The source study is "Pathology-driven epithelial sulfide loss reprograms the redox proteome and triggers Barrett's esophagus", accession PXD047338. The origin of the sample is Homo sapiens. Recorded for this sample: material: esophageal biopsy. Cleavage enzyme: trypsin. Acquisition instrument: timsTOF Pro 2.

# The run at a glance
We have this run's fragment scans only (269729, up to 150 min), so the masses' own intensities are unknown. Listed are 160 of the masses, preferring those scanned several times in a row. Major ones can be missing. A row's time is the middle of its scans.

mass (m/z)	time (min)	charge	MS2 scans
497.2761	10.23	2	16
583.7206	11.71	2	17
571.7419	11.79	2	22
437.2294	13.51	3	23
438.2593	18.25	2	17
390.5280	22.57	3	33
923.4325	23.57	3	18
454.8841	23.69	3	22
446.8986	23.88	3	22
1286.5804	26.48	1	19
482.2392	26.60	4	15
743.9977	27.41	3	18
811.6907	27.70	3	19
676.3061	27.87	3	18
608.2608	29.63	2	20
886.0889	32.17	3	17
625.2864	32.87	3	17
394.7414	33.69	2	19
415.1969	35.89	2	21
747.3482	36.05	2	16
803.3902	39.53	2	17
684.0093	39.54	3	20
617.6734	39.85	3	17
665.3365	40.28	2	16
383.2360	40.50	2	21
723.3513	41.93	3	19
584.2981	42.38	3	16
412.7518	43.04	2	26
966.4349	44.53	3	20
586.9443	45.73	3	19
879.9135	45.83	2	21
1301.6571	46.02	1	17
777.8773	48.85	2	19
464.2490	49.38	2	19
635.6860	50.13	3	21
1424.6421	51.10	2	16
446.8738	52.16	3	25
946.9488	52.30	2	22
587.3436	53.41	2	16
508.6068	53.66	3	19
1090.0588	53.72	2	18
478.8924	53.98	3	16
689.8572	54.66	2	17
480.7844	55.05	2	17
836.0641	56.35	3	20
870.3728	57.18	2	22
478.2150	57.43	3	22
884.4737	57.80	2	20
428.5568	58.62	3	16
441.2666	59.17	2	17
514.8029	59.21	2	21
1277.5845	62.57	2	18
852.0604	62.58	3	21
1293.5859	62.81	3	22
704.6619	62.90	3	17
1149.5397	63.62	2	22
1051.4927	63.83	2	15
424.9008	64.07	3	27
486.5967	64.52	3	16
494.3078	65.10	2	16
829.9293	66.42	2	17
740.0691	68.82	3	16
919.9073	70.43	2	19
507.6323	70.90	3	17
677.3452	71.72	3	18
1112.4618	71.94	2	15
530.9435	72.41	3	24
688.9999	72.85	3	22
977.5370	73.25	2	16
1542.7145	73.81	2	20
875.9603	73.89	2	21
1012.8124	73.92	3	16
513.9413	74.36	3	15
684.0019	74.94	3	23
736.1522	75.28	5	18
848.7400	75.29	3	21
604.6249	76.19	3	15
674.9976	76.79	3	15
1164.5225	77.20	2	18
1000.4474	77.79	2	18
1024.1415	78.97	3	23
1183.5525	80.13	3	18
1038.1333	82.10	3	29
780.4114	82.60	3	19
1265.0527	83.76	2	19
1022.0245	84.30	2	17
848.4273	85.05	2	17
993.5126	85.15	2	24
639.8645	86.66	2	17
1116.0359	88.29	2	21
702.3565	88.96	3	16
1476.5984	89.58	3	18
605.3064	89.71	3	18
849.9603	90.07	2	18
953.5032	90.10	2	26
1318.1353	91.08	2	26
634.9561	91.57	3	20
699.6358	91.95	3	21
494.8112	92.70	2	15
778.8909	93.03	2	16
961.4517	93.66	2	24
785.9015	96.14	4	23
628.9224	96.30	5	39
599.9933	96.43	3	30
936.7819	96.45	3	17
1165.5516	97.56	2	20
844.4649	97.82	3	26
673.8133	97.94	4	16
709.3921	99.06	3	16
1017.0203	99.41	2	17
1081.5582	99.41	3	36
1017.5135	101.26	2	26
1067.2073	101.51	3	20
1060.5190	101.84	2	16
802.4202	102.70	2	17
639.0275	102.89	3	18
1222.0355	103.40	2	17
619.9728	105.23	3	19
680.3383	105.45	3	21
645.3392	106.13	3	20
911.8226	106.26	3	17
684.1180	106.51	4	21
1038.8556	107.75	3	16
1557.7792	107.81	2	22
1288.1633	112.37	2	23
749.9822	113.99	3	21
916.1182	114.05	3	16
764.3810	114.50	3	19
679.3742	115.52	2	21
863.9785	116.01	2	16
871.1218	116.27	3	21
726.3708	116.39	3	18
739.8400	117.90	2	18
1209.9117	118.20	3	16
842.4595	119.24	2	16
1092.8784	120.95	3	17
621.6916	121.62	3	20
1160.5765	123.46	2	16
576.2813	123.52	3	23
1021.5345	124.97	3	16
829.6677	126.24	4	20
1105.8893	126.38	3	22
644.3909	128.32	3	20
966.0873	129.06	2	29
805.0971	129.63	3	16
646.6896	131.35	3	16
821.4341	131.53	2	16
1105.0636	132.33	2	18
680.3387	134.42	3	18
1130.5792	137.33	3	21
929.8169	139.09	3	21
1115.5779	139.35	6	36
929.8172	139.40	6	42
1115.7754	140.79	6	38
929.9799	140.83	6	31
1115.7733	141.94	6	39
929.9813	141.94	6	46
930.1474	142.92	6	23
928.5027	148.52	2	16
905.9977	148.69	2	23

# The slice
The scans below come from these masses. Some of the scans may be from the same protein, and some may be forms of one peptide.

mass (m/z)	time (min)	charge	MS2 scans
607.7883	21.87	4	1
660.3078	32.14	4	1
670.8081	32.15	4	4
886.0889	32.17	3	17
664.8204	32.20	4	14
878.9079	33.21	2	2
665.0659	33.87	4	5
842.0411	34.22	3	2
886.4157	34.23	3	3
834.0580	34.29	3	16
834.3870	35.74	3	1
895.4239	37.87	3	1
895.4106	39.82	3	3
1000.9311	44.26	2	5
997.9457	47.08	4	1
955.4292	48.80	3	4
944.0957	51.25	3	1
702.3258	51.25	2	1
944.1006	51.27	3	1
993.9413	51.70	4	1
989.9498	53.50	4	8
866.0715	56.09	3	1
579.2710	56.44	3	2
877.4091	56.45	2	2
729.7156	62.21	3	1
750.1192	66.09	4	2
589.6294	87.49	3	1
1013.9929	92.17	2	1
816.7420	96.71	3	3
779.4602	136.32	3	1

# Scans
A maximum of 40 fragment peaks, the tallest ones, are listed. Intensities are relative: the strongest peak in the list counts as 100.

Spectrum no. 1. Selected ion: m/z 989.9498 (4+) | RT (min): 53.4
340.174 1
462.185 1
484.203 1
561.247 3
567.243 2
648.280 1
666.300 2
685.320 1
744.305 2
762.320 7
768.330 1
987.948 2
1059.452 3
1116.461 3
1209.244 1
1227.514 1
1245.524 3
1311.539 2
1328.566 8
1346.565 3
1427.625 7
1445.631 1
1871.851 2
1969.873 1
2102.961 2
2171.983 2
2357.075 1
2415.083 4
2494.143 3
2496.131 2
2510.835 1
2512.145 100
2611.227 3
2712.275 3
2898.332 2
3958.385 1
Annotated peaks: b3 (462.185), internal-PEAGE (484.203), b4 (561.247), b5 (648.280), b6-H2O (744.305), b6 (762.320), b9 (1059.452), b10 (1116.461), b11-H2O (1227.514), b11 (1245.524), b12-H2O (1328.566), b12 (1346.565), b13-H2O (1427.625), b13 (1445.631), y23 (2415.083), y24-H2O (2494.143), y24 (2512.145), y25 (2611.227), y26 (2712.275), y28 (2898.332)
First choice: WM[+15.9949]QVSNPEAGETVPGGQAQTGASTESGRQEWSSTHPR
Match confidence: strong
Protein: Cornulin (CRNN, Q9UBG3)

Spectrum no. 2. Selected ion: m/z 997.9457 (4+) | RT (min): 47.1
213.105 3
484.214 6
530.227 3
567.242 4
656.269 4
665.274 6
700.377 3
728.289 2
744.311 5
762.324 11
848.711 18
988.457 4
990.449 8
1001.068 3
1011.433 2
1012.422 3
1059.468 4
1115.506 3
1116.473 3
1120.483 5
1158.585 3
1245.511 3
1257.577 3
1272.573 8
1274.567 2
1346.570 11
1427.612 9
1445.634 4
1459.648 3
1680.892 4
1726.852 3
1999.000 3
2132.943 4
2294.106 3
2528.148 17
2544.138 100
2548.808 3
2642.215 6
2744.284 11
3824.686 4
Annotated peaks: b6-H2O (744.311), b6 (762.324), y24^3+ (848.711), b9 (1059.468), b10 (1116.473), b11 (1245.511), y24^2+ (1272.573), b12 (1346.570), b13-H2O (1427.612), b13 (1445.634), y12 (1459.648), y24 (2544.138), y26 (2744.284)
First choice: WM[+15.9949]QVSNPEAGETVPGGQAQTGASTESGRQEW[+31.9898]SSTHPR
Match confidence: very weak
Other contenders: W[+15.9949]MQVSNPEAGETVPGGQAQTGASTESGRQEW[+31.9898]SSTHPR - very weak
Too few site-determining ions to place the modification firmly.
Protein: Cornulin (CRNN, Q9UBG3), if the peptide is right

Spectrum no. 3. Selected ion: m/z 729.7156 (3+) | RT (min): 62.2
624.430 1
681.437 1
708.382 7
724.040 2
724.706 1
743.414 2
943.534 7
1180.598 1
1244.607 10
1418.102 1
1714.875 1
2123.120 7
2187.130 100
Annotated peaks: b6 (624.430), b7 (681.437), p-CH4SO^3+ (708.382), p-NH3^3+ (724.040), y6 (743.414), b9 (943.534), y10 (1244.607), b15 (1714.875), p (2187.130)
First choice: RILAGLGFDPEM[+15.9949]QNRPTQK
Match confidence: strong
Protein: ATP-binding cassette sub-family F member 1 (ABCF1, Q8NE71)

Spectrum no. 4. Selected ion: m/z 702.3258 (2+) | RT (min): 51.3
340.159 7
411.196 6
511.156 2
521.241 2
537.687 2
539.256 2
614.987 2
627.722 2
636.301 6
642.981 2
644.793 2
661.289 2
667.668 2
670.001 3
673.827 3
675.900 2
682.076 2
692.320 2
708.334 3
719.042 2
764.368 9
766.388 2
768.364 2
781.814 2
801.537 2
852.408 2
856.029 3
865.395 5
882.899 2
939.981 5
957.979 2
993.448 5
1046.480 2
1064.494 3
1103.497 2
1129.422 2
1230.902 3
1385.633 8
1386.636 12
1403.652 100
Annotated peaks: b4 (340.159), b5 (411.196), b6-H2O (521.241), b6 (539.256), y6 (636.301), y14-H2O^2+ (644.793), y8 (764.368), b9 (768.364), y9 (865.395), y10 (993.448), y11-H2O (1046.480), y11 (1064.494), p (1403.652)
First choice: PGGQAQTGASTESGR
Match confidence: strong
Protein: Cornulin (CRNN, Q9UBG3)

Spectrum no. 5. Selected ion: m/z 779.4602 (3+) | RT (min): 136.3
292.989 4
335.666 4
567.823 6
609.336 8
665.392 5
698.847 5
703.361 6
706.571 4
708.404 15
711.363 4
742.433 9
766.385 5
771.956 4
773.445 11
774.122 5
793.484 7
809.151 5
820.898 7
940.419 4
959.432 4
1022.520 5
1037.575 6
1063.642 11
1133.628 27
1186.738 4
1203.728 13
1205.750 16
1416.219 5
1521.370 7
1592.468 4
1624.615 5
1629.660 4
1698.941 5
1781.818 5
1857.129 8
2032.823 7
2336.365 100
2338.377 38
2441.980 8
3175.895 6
Annotated peaks: y5 (609.336), b7 (665.392), y6 (708.404), p-H2O^3+ (773.445), b8 (793.484), y10 (1133.628), b12-NH3 (1186.738), b12 (1203.728), p (2336.365)
First choice: IPQAALAKPISIPTNLVSLFSR
Match confidence: weak
Protein: Protein PAT1 homolog 1 (PATL1, Q86TB9), if the peptide is right

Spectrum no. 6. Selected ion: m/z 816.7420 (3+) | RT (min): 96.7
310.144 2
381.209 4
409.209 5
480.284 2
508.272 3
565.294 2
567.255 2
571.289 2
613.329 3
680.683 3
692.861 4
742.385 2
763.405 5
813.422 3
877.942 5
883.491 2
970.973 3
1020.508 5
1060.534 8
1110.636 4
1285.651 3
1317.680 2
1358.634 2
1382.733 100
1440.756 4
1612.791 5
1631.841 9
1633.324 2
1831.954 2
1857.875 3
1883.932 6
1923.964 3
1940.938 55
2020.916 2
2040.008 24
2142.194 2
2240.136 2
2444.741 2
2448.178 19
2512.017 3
Annotated peaks: b3 (310.144), a4 (381.209), b4 (409.209), a5 (480.284), b5 (508.272), b6 (565.294), y10^2+ (613.329), y13^2+ (813.422), y14^2+ (877.942), y16^2+ (970.973), y17^2+ (1020.508), y9 (1110.636), y15 (1883.932), y16 (1940.938), y17 (2040.008), y19 (2240.136)
First choice: [-17.0265]-QPTVVGEEWVDDHSRETVILR
Match confidence: strong
Protein: Cornulin (CRNN, Q9UBG3)

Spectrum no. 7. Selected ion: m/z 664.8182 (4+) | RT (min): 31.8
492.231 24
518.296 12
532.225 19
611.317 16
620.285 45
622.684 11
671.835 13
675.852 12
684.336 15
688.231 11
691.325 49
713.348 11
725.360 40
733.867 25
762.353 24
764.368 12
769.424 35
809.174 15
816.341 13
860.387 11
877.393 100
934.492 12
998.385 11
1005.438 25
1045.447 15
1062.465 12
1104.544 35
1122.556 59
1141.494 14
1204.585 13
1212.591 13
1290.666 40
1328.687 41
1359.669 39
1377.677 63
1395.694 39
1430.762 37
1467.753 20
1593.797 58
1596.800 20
Annotated peaks: y4 (492.231), b11^2+ (611.317), y5 (620.285), b6 (684.336), y6 (691.325), b14-NH3^2+ (725.360), b14^2+ (733.867), y7 (762.353), y8 (877.393), b8 (934.492), y9 (1005.438), y10-NH3 (1045.447), y10 (1062.465), b10-H2O (1104.544), b10 (1122.556), b11-NH3 (1204.585), b12-H2O (1290.666), b13-H2O (1377.677), b13 (1395.694)
First choice: RLDQGNLHTSVSSAQGQDAAQSEEK
Match confidence: very strong
Protein: Cornulin (CRNN, Q9UBG3)

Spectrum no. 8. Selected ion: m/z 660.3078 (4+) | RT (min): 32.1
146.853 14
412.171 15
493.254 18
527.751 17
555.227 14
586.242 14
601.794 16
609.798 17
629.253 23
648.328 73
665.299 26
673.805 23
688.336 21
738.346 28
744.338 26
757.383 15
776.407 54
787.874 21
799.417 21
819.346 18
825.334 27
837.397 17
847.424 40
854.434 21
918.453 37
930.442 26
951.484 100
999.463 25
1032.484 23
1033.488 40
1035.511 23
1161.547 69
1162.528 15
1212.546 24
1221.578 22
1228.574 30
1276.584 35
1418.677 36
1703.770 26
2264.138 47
Annotated peaks: y5 (648.328), y12-NH3^2+ (665.299), y14-NH3^2+ (744.338), y16-NH3^2+ (837.397), y7 (847.424), y8 (918.453), b9-H2O (930.442), y19^2+ (999.463), y9 (1033.488), y10 (1161.547), b12 (1221.578), b17-NH3 (1703.770)
First choice: LDQGNLHT[-18.0106]SVSSAQGQDAAQSEEKR
Match confidence: very weak
Other contenders: LDQGNLHTS[-18.0106]VSSAQGQDAAQSEEKR - very weak
Too few site-determining ions to place the modification firmly.
Protein: Cornulin (CRNN, Q9UBG3), if the peptide is right

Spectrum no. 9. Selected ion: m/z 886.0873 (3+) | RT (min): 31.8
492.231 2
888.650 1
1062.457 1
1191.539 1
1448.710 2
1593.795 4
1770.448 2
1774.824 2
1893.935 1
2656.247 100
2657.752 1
Annotated peaks: y4 (492.231), y10 (1062.457), b14-H2O (1448.710), p (2656.247)
First choice: RLDQGNLHTSVSSAQGQDAAQSEEK
Match confidence: weak
Protein: Cornulin (CRNN, Q9UBG3), if the peptide is right

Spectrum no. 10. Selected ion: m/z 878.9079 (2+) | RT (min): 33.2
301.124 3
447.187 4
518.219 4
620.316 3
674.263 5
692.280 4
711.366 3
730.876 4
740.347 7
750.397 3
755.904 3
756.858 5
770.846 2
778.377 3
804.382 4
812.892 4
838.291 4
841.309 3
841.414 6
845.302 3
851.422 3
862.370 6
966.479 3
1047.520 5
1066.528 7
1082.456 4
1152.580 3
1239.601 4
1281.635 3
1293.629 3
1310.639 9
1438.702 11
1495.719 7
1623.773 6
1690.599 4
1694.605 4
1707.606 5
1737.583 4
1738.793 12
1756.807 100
Annotated peaks: y4 (447.187), y5 (518.219), y7-H2O (674.263), y7 (692.280), a7 (750.397), b7 (778.377), b9 (966.479), b10-H2O (1047.520), b11 (1152.580), b12 (1239.601), b13-NH3 (1293.629), b13 (1310.639), b14 (1438.702), b15 (1495.719), b16 (1623.773), p (1756.807)
First choice: LDQGNLHTSVSSAQGQD
Match confidence: very strong
Protein: Cornulin (CRNN, Q9UBG3)

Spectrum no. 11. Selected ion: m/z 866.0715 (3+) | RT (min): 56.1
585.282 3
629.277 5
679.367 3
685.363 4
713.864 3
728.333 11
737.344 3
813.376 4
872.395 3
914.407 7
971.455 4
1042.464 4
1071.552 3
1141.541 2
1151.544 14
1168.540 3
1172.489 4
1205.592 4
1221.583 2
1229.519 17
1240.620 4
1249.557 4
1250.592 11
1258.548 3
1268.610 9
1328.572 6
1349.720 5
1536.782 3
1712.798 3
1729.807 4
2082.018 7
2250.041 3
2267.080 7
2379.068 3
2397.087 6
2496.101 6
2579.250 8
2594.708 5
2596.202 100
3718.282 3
Annotated peaks: b11^2+ (585.282), y6 (728.333), y14^2+ (813.376), y7 (914.407), b9 (971.455), b11-H2O (1151.544), y9 (1172.489), y10 (1229.519), a12 (1240.620), b12-H2O (1250.592), b12 (1268.610), y11 (1328.572), y20-NH3 (2250.041), y20 (2267.080), y21-NH3 (2379.068), p (2596.202)
First choice: VTEGQGDRQPTVVGEEWVDDHSR
Match confidence: strong
Protein: Cornulin (CRNN, Q9UBG3)

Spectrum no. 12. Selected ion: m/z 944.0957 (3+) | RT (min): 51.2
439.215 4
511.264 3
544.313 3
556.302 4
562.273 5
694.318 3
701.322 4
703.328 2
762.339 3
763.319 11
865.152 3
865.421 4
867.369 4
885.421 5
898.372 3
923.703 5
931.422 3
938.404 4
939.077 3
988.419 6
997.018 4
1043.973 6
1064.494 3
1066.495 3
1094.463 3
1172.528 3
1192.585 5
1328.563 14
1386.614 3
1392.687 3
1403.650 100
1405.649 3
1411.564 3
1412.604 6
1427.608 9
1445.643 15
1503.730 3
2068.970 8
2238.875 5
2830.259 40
Annotated peaks: b6 (762.339), p-NH3^3+ (938.404), b8 (988.419), y11 (1064.494), b12 (1328.563), y15-NH3 (1386.614), y15 (1403.650), b13 (1427.608), y22 (2068.970), p (2830.259)
First choice: WM[+15.9949]QVSNPEAGET[-18.0106]VPGGQAQTGASTESGR
Match confidence: very weak
Other contenders: WM[+15.9949]QVSNPEAGE[-18.0106]TVPGGQAQTGASTESGR - very weak; W[+15.9949]MQVSNPEAGET[-18.0106]VPGGQAQTGASTESGR - very weak
Too few site-determining ions to place the modification firmly.
Protein: Cornulin (CRNN, Q9UBG3), if the peptide is right

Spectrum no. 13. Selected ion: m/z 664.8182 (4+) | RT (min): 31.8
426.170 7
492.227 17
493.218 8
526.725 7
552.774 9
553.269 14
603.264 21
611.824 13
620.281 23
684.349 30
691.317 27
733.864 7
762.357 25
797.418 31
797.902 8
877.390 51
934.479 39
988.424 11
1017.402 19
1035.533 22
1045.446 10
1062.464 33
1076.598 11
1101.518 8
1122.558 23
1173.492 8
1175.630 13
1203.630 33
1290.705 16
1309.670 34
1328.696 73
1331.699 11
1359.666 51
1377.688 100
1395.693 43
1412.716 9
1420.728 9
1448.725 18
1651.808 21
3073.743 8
Same precursor as scan 7 and at about the same time. Recurring here: that scan's b13, b14^2+, y4, y5, y6, y7, y8 and y10.
Annotated peaks: y4 (492.227), b10-H2O^2+ (552.774), b5-NH3 (553.269), y5-NH3 (603.264), y5 (620.281), b6 (684.349), y6 (691.317), b14^2+ (733.864), y7 (762.357), b7 (797.418), b15^2+ (797.902), y8 (877.390), b8 (934.479), y9-NH3 (988.424), b9 (1035.533), y10-NH3 (1045.446), y10 (1062.464), b10 (1122.558), y11-NH3 (1173.492), b11-H2O (1203.630), b13-H2O (1377.688), b13 (1395.693), b14-H2O (1448.725), b16 (1651.808)
First choice: RLDQGNLHTSVSSAQGQDAAQSEEK
Match confidence: very strong
Protein: Cornulin (CRNN, Q9UBG3)

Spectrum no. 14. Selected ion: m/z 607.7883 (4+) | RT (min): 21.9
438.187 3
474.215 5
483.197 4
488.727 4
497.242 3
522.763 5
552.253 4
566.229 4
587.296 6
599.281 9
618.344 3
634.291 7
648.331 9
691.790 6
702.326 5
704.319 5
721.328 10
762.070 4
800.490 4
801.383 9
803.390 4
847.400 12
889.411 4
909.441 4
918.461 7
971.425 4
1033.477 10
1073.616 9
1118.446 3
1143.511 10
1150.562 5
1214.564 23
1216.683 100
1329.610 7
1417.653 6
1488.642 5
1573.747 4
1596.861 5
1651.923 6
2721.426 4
Annotated peaks: internal-SEEK (474.215), b10-H2O^2+ (497.242), b6-NH3 (634.291), y5 (648.331), b7-NH3 (721.328), y17^2+ (889.411), y8 (918.461), y9 (1033.477), y10-H2O (1143.511), y22^2+ (1150.562), p^2+ (1214.564), y12-NH3 (1329.610), y13 (1417.653), y15-H2O (1573.747)
First choice: QGNLHTSVSSAQGQDAAQSEEKR
Match confidence: strong
Protein: Cornulin (CRNN, Q9UBG3)

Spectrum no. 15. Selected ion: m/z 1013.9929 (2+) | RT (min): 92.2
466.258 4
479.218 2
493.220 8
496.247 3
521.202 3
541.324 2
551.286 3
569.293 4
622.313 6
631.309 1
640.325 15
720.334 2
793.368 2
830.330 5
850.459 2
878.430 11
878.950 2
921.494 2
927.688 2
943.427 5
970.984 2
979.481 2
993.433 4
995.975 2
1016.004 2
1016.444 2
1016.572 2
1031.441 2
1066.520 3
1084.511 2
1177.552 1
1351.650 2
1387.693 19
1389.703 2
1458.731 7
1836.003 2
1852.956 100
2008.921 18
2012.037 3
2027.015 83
Annotated peaks: b6-H2O (551.286), b6 (569.293), b7-H2O (622.313), b7 (640.325), y6 (720.334), b9 (850.459), b10 (921.494), y9 (993.433), b11-H2O (1016.572), y11 (1177.552), y13 (1387.693), y14 (1458.731), y18 (1852.956), p (2027.015)
First choice: SSPPSIAPLALDSADLSEEK
Match confidence: strong
Protein: Eukaryotic translation initiation factor 2D (EIF2D, P41214)

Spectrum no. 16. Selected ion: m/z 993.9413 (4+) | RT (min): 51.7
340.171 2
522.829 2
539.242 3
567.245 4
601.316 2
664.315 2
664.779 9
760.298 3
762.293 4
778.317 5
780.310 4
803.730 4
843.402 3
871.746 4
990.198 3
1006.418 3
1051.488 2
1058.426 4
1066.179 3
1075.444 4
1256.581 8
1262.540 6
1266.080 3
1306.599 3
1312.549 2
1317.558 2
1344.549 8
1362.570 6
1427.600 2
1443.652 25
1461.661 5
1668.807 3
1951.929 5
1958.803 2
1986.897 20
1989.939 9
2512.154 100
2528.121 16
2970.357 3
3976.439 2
Annotated peaks: b6-H2O (760.298), b6 (778.317), y19^2+ (1051.488), b9-NH3 (1058.426), b9 (1075.444), y24^2+ (1256.581), b12-H2O (1344.549), b12 (1362.570), p^2+ (1986.897), y24 (2512.154), b25-H2O (2528.121)
First choice: W[+31.9898]MQVSNPEAGETVPGGQAQTGASTESGRQEWSSTHPR
Match confidence: very weak
Other contenders: WM[+31.9898]QVSNPEAGETVPGGQAQTGASTESGRQEWSSTHPR - very weak
Too few site-determining ions to place the modification firmly.
Protein: Cornulin (CRNN, Q9UBG3), if the peptide is right

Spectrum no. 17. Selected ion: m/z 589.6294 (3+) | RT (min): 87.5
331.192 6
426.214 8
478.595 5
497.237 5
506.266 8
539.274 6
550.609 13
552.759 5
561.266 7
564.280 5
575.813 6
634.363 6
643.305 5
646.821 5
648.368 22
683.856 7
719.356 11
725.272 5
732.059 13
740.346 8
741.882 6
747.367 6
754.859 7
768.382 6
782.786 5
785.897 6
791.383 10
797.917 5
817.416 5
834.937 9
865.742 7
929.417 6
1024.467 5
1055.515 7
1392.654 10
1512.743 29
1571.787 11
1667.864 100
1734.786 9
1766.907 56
Annotated peaks: nothing assigned
First choice: no confident match

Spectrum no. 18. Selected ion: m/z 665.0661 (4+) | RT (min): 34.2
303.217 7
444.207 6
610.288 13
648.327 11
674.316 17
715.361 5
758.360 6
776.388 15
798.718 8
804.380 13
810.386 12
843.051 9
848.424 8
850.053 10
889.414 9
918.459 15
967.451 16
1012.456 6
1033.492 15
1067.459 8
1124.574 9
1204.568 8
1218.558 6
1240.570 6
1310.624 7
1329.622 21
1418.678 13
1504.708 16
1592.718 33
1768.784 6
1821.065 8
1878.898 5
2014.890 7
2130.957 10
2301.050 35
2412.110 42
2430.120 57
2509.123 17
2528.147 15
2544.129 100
Relative to scan 14, this peptide measures about 229.11 Da heavier. The peaks in common include scan 14's y5, y8, y9 and y17^2+.
Annotated peaks: y2 (303.217), y5 (648.327), y6 (776.388), b16-NH3^2+ (804.380), y23^3+ (810.386), y17^2+ (889.414), y8 (918.459), b9 (967.451), y9 (1033.492), y11 (1218.558), b12 (1240.570), y12-NH3 (1329.622), y14 (1504.708), y18 (1878.898), y22 (2301.050), y23-NH3 (2412.110), y24 (2544.129)
First choice: LDQGN[+0.9840]LHTSVSSAQGQDAAQSEEKR
Match confidence: weak
Other contenders: LDQGNLHTSVSSAQGQDAAQSEEKR isolated at M+1 - very weak; LDQ[+0.9840]GNLHTSVSSAQGQDAAQSEEKR - very weak
Protein: Cornulin (CRNN, Q9UBG3)

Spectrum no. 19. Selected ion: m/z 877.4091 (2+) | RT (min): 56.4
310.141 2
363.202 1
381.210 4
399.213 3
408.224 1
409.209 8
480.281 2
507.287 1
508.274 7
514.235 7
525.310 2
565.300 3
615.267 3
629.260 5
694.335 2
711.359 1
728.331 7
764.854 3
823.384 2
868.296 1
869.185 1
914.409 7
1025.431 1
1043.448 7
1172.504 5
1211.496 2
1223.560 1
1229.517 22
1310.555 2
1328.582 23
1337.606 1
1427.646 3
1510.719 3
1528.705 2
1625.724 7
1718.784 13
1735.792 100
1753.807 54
Compared with scan 11, the neutral mass is about 842.39 Da lighter. Shared peaks include that scan's y6, y7, y9, y10 and y11.
Annotated peaks: b3-NH3 (310.141), y3 (399.213), b4-H2O (408.224), b4-NH3 (409.209), b5-H2O (507.287), b5-NH3 (508.274), y4 (514.235), b5 (525.310), b6-NH3 (565.300), y10^2+ (615.267), y5 (629.260), b7-NH3 (694.335), b7 (711.359), y6 (728.331), y13^2+ (764.854), b8-NH3 (823.384), y7 (914.409), y8-H2O (1025.431), y8 (1043.448), y9 (1172.504), y10-H2O (1211.496), b11-NH3 (1223.560), y10 (1229.517), y11-H2O (1310.555), y11 (1328.582), b12-H2O (1337.606), y12 (1427.646), y13-H2O (1510.719), y13 (1528.705), y14 (1625.724), p (1753.807)
First choice: QPTVVGEEWVDDHSR
Match confidence: very strong
Protein: Cornulin (CRNN, Q9UBG3)

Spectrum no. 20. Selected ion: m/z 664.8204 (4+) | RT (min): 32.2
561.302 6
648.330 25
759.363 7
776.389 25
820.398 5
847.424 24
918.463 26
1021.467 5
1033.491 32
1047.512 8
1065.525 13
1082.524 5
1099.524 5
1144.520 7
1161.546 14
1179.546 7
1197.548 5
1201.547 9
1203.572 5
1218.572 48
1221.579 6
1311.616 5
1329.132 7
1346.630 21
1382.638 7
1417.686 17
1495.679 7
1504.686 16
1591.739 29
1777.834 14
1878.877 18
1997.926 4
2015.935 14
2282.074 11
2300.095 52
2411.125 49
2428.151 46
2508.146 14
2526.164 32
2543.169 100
Relative to scan 14, this peptide measures about 228.13 Da heavier. Recurring here: scan 14's y5, y8 and y9.
Annotated peaks: y4 (561.302), y5 (648.330), y6-NH3 (759.363), y6 (776.389), y7 (847.424), y8 (918.463), y9 (1033.491), b10-H2O (1047.512), b10 (1065.525), y10-NH3 (1144.520), y10 (1161.546), y11-NH3 (1201.547), y11 (1218.572), b12-H2O (1221.579), y12 (1346.630), y14 (1504.686), y15 (1591.739), y17 (1777.834), y18 (1878.877), y19-H2O (1997.926), y19 (2015.935), y22-H2O (2282.074), y22 (2300.095), y23-NH3 (2411.125), y23 (2428.151), y24-NH3 (2526.164), y24 (2543.169)
First choice: LDQGNLHTSVSSAQGQDAAQSEEKR
Match confidence: very strong
Protein: Cornulin (CRNN, Q9UBG3)

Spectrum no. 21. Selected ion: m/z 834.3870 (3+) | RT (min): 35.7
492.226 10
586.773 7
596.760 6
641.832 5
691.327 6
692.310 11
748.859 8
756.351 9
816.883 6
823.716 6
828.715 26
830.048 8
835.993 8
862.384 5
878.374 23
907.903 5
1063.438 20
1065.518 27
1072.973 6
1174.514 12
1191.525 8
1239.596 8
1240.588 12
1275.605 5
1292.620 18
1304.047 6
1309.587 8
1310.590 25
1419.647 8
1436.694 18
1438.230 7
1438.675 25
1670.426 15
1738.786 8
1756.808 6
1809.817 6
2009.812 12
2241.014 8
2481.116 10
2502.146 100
Compared with scan 20, this peptide measures about 155.11 Da lighter. The peaks in common include that scan's b10. Shifted by that mass: scan 20's y7 to 692.310 (y6 here), y9 to 878.374 (y8 here), y11 to 1063.438 (y10 here), y12 to 1191.525 (y11 here).
Annotated peaks: y4 (492.226), y6 (692.310), p-NH3^3+ (828.715), y17^2+ (862.384), y8 (878.374), y10 (1063.438), b10 (1065.518), y21^2+ (1072.973), y11 (1191.525), b12 (1239.596), b13-H2O (1292.620), b14 (1438.675), b17 (1738.786), b18 (1809.817)
First choice: LDQGNLHTSVSSAQGQDAAQ[+0.9840]SEEK
Match confidence: strong
Protein: Cornulin (CRNN, Q9UBG3)

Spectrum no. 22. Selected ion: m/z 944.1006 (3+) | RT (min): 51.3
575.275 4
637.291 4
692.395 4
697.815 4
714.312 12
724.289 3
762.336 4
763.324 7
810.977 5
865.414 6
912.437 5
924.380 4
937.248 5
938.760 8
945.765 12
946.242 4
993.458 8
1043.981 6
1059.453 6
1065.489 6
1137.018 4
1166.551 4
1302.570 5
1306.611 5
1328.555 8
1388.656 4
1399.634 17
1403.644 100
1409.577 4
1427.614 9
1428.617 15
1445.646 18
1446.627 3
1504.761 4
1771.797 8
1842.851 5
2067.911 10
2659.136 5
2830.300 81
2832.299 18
Annotated peaks: b6 (762.336), y9 (865.414), y10 (993.458), b9 (1059.453), y14 (1306.611), b12 (1328.555), a13 (1399.634), y15 (1403.644), b13 (1427.614), b13 isotope (1428.617), y19 (1771.797), y20 (1842.851)
First choice: WM[+15.9949]QVSNPEAGET[-18.0106]VPGGQAQTGASTESGR
Match confidence: very weak
Other contenders: WM[+15.9949]QVSNPEAGE[-18.0106]TVPGGQAQTGASTESGR - very weak; W[+15.9949]MQVSNPEAGET[-18.0106]VPGGQAQTGASTESGR - very weak
Too few site-determining ions to place the modification firmly.
Protein: Cornulin (CRNN, Q9UBG3), if the peptide is right

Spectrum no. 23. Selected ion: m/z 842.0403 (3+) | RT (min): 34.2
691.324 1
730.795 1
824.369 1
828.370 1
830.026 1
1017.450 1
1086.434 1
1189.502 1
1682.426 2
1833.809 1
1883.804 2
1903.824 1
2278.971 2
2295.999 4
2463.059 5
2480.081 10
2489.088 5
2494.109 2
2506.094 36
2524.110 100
Annotated peaks: y6 (691.324), y10 (1086.434), b23^2+ (1189.502), b18 (1833.809), y18 (1883.804), y22-NH3 (2278.971), y22 (2295.999), p (2524.110)
First choice: LDQGNLHTSVSSAQGQDAAQSEEK and an aluminium ion in place of three protons (+23.958 Da), position not fixed by the fragments
Match confidence: weak
Protein: Cornulin (CRNN, Q9UBG3), if the peptide is right

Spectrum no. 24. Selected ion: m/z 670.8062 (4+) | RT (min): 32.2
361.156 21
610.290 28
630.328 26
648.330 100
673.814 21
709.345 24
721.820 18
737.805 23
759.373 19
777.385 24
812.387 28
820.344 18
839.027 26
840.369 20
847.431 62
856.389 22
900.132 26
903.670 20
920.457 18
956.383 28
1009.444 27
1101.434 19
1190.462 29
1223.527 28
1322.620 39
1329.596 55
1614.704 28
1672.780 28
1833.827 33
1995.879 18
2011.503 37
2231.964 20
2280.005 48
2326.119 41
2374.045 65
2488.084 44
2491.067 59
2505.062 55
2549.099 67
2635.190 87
Annotated peaks: y5-H2O (630.328), y5 (648.330), y6-NH3 (759.373), b16^2+ (812.387), y7 (847.431), y24^3+ (856.389), b18 (1833.827), b22-NH3 (2231.964), b24-H2O (2488.084), y24-H2O (2549.099)
First choice: LDQGNLHTSVSSAQGQDAAQSEEKR and an aluminium ion in place of three protons (+23.958 Da), position not fixed by the fragments
Match confidence: weak
Protein: Cornulin (CRNN, Q9UBG3), if the peptide is right

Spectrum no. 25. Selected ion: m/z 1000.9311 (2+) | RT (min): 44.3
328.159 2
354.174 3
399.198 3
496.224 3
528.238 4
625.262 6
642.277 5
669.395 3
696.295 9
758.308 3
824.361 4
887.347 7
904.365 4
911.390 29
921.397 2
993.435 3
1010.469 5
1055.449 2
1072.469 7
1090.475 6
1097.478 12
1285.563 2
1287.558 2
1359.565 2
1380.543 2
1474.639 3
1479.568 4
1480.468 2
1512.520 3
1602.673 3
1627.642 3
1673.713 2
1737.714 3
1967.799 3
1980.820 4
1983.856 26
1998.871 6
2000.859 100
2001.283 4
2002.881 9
Annotated peaks: b4 (328.159), b5 (399.198), y4 (496.224), b6 (528.238), y5 (625.262), b7 (642.277), y6 (696.295), y7 (824.361), b9-NH3 (887.347), b9 (904.365), y8 (911.390), y17-NH3^2+ (921.397), y9-NH3 (993.435), y9 (1010.469), b11-H2O (1072.469), b11 (1090.475), y10 (1097.478), b13-H2O (1287.558), y12 (1359.565), y14 (1602.673), y15 (1673.713), p (2000.859)
First choice: AANAAENDFSVSQAEM[+15.9949]SSR
Match confidence: very strong
Protein: ATP-binding cassette sub-family F member 1 (ABCF1, Q8NE71)

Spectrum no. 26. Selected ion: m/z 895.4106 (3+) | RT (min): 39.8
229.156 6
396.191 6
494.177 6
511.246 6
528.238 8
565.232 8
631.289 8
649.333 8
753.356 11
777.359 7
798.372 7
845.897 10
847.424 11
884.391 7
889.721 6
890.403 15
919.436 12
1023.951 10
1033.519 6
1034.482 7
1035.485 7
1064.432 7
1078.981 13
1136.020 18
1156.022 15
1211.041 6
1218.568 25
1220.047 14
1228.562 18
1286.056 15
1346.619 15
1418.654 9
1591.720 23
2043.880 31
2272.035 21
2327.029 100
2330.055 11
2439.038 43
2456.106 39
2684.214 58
Annotated peaks: b4-H2O (396.191), b5 (528.238), y5-NH3 (631.289), b15-H2O^2+ (753.356), y16^2+ (845.897), y7 (847.424), y21^2+ (1136.020), y22-NH3^2+ (1156.022), y11 (1218.568), y23-NH3^2+ (1220.047), y23^2+ (1228.562), y24^2+ (1286.056), y12 (1346.619), y15 (1591.720), y19 (2043.880), y23 (2456.106)
First choice: LDQGNLHTS[+27.9949]VSSAQGQDAAQSEEKR
Match confidence: very weak
Other contenders: LDQGNLHT[+27.9949]SVSSAQGQDAAQSEEKR - very weak
Too few site-determining ions to place the modification firmly.
Protein: Cornulin (CRNN, Q9UBG3), if the peptide is right

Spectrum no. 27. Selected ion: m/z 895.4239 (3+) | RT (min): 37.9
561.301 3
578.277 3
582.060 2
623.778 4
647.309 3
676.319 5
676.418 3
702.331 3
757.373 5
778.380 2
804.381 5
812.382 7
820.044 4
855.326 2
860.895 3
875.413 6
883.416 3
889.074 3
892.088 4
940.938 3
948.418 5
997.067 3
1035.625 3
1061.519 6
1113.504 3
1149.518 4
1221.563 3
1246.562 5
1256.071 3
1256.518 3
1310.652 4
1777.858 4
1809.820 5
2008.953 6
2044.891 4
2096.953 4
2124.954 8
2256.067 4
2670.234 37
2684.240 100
Annotated peaks: y4 (561.301), y11^2+ (623.778), b13-NH3^2+ (647.309), y5 (676.319), b7 (778.380), y6 (804.381), b16^2+ (812.382), b17-H2O^2+ (860.895), y7 (875.413), b19^2+ (940.938), b12-H2O (1221.563), y11 (1246.562), b13 (1310.652), b18 (1809.820), b20 (2008.953), p (2684.240)
First choice: LDQGNLHTSVSSAQGQDAAQS[+27.9949]EEKR
Match confidence: very weak
Other contenders: LDQGNLHTSVSSAQGQDAAQSEEK[+27.9949]R - very weak
Too few site-determining ions to place the modification firmly.
Protein: Cornulin (CRNN, Q9UBG3), if the peptide is right

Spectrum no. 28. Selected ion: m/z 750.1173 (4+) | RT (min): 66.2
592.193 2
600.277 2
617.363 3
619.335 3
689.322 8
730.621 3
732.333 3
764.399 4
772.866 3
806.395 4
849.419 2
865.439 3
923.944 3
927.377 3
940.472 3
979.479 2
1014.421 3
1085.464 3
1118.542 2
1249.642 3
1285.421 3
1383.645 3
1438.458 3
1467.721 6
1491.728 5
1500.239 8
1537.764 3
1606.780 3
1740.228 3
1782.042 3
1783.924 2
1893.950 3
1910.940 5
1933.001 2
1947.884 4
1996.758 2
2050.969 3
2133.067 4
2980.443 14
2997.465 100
Annotated peaks: y5 (617.363), b6 (689.322), y6 (764.399), y7 (865.439), b17^2+ (923.944), y8 (979.479), y17-NH3 (1893.950)
First choice: KDGQM[+15.9949]LPGEDEPLHALVTANTM[+15.9949]ENVKK
Match confidence: weak
Protein: Splicing factor 1 (SF1, Q15637), if the peptide is right

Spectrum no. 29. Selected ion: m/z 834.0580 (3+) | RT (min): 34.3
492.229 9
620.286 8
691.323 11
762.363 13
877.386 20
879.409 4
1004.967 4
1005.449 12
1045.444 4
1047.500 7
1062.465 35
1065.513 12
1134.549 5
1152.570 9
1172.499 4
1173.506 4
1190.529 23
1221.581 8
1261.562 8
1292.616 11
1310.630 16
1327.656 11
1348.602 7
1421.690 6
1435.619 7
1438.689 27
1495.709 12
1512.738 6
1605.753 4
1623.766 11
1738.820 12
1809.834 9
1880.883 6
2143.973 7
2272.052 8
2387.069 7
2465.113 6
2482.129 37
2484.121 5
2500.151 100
Compared with scan 21, the neutral mass is about 0.99 Da lighter. The peaks in common include scan 21's b14, b18 and y4. Moved by the same mass: scan 21's y6 to 691.323, y8 to 877.386, y10 to 1062.465, y11 to 1190.529.
Annotated peaks: y4 (492.229), y5 (620.286), y6 (691.323), y7 (762.363), y8 (877.386), b20^2+ (1004.967), y9 (1005.449), y10-NH3 (1045.444), y10 (1062.465), b11-H2O (1134.549), b11 (1152.570), y11-NH3 (1173.506), y11 (1190.529), b12-H2O (1221.581), y12 (1261.562), b13-H2O (1292.616), b13 (1310.630), y13 (1348.602), y14 (1435.619), b14 (1438.689), b15 (1495.709), b16-H2O (1605.753), b16 (1623.766), b18 (1809.834), b19 (1880.883), y21 (2143.973), y22 (2272.052), y23 (2387.069), p (2500.151)
First choice: LDQGNLHTSVSSAQGQDAAQSEEK
Match confidence: very strong
Protein: Cornulin (CRNN, Q9UBG3)

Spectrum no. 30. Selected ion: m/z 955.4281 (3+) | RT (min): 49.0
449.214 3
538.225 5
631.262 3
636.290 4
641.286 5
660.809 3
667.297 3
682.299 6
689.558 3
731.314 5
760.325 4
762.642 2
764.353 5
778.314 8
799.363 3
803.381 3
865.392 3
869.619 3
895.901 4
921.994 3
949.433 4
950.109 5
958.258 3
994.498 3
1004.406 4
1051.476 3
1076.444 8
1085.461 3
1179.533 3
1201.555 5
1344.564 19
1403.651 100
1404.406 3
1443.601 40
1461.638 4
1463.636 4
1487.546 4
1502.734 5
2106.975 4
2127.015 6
Annotated peaks: y6 (636.290), y8 (764.353), b6 (778.314), y9 (865.392), p-H2O^3+ (949.433), b8 (1004.406), b12-H2O (1344.564), y15 (1403.651), b13-H2O (1443.601), b13 (1461.638), y16 (1502.734)
First choice: W[+15.9949]M[+15.9949]QVSNPEAGETVPGGQAQTGASTESGR
Match confidence: very weak
Protein: Cornulin (CRNN, Q9UBG3), if the peptide is right

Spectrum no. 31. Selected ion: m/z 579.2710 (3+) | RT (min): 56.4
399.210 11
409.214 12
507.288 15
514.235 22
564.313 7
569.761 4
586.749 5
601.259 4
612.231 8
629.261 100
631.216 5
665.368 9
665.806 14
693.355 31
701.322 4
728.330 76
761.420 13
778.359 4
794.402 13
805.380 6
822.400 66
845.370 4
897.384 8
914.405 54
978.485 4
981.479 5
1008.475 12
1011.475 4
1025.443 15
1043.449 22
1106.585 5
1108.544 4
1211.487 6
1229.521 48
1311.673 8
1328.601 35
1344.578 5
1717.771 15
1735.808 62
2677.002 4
Relative to scan 19, this peptide measures about 18.01 Da lighter. Recurring here: scan 19's y3, y4, y5, y6, y7, y8 and y10. Moved by the same mass: scan 19's b5 to 507.288, b7 to 693.355.
Annotated peaks: y3 (399.210), b5 (507.288), y4 (514.235), b6 (564.313), y9^2+ (586.749), y5-NH3 (612.231), y5 (629.261), b7 (693.355), y6 (728.330), a8 (794.402), b8 (822.400), y7-NH3 (897.384), y7 (914.405), b9 (1008.475), y8-H2O (1025.443), y8 (1043.449), y10 (1229.521), p (1735.808)
First choice: QPT[-18.0106]VVGEEWVDDHSR
Match confidence: moderate
Protein: Cornulin (CRNN, Q9UBG3), if the peptide is right

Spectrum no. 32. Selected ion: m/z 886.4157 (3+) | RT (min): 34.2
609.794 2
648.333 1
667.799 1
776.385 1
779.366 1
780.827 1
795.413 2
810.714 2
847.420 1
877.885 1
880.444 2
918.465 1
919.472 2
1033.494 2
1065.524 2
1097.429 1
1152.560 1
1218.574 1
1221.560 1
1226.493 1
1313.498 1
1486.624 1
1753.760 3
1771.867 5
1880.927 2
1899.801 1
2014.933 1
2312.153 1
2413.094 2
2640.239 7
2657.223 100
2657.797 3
Annotated peaks: y11^2+ (609.794), y5 (648.333), y6 (776.385), y7 (847.420), y8 (918.465), y8 isotope (919.472), y9 (1033.494), b10 (1065.524), b11 (1152.560), y11 (1218.574)
First choice: LDQGNLHTSVSSAQGQDAAQSEEKR isolated at M+1
Match confidence: very weak
Other contenders: LDQGNLHTSVSSAQ[+0.9840]GQDAAQSEEKR - very weak; LDQGN[+0.9840]LHTSVSSAQGQDAAQSEEKR - very weak; LDQ[+0.9840]GNLHTSVSSAQGQDAAQSEEKR - very weak
Protein: Cornulin (CRNN, Q9UBG3)

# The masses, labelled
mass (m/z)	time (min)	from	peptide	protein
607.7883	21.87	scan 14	QGNLHTSVSSAQGQDAAQSEEKR	CRNN
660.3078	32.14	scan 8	LDQGNLHT[-18.0106]SVSSAQGQDAAQSEEKR (only a guess)	CRNN, if the peptide is right
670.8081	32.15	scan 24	LDQGNLHTSVSSAQGQDAAQSEEKR plus an aluminium ion in place of three protons (+23.958 Da), site not determined (only a guess)	CRNN, if the peptide is right
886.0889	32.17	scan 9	RLDQGNLHTSVSSAQGQDAAQSEEK (uncertain)	CRNN, if the peptide is right
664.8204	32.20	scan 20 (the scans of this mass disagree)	LDQGNLHTSVSSAQGQDAAQSEEKR	CRNN
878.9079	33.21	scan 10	LDQGNLHTSVSSAQGQD	CRNN
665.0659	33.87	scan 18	LDQGN[+0.9840]LHTSVSSAQGQDAAQSEEKR (modification uncertain)	CRNN
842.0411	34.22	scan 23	LDQGNLHTSVSSAQGQDAAQSEEK with an aluminium ion in place of three protons (+23.958 Da) (unlocalised) (only a guess)	CRNN, if the peptide is right
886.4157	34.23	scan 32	LDQGNLHTSVSSAQGQDAAQSEEKR isolated at M+1 (modification uncertain)	CRNN
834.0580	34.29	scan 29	LDQGNLHTSVSSAQGQDAAQSEEK	CRNN
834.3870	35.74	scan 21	LDQGNLHTSVSSAQGQDAAQ[+0.9840]SEEK	CRNN
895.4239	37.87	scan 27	LDQGNLHTSVSSAQGQDAAQS[+27.9949]EEKR (only a guess)	CRNN, if the peptide is right
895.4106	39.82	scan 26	LDQGNLHTS[+27.9949]VSSAQGQDAAQSEEKR (only a guess)	CRNN, if the peptide is right
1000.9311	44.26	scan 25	AANAAENDFSVSQAEM[+15.9949]SSR	ABCF1
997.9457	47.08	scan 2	WM[+15.9949]QVSNPEAGETVPGGQAQTGASTESGRQEW[+31.9898]SSTHPR (only a guess)	CRNN, if the peptide is right
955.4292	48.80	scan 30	W[+15.9949]M[+15.9949]QVSNPEAGETVPGGQAQTGASTESGR (only a guess)	CRNN, if the peptide is right
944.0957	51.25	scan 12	WM[+15.9949]QVSNPEAGET[-18.0106]VPGGQAQTGASTESGR (only a guess)	CRNN, if the peptide is right
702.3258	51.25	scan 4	PGGQAQTGASTESGR	CRNN
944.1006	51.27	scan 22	WM[+15.9949]QVSNPEAGET[-18.0106]VPGGQAQTGASTESGR (only a guess)	CRNN, if the peptide is right
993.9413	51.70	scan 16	W[+31.9898]MQVSNPEAGETVPGGQAQTGASTESGRQEWSSTHPR (only a guess)	CRNN, if the peptide is right
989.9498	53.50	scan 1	WM[+15.9949]QVSNPEAGETVPGGQAQTGASTESGRQEWSSTHPR	CRNN
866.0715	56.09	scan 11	VTEGQGDRQPTVVGEEWVDDHSR	CRNN
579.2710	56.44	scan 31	QPT[-18.0106]VVGEEWVDDHSR (uncertain)	CRNN, if the peptide is right
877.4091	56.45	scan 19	QPTVVGEEWVDDHSR	CRNN
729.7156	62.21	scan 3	RILAGLGFDPEM[+15.9949]QNRPTQK	ABCF1
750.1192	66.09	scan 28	KDGQM[+15.9949]LPGEDEPLHALVTANTM[+15.9949]ENVKK (uncertain)	SF1, if the peptide is right
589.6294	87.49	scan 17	not assigned	-
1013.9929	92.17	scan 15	SSPPSIAPLALDSADLSEEK	EIF2D
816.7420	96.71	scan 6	[-17.0265]-QPTVVGEEWVDDHSRETVILR	CRNN
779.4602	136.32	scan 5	IPQAALAKPISIPTNLVSLFSR (uncertain)	PATL1, if the peptide is right

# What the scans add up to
- Scans 1, 4, 6, 7, 10, 11, 13, 14, 18, 19, 20, 21, 29 and 32: 10 peptides of Cornulin (CRNN, Q9UBG3). These scans cover residues 387-423 and 426-479 of its 495 residues. Scans 2, 8, 9, 12, 16, 22, 23, 24, 26, 27, 30 and 31 may belong here too.
- Scans 3 and 25: 2 peptides of ATP-binding cassette sub-family F member 1 (ABCF1, Q8NE71). These scans cover residues 276-294 and 433-451 of its 845 residues.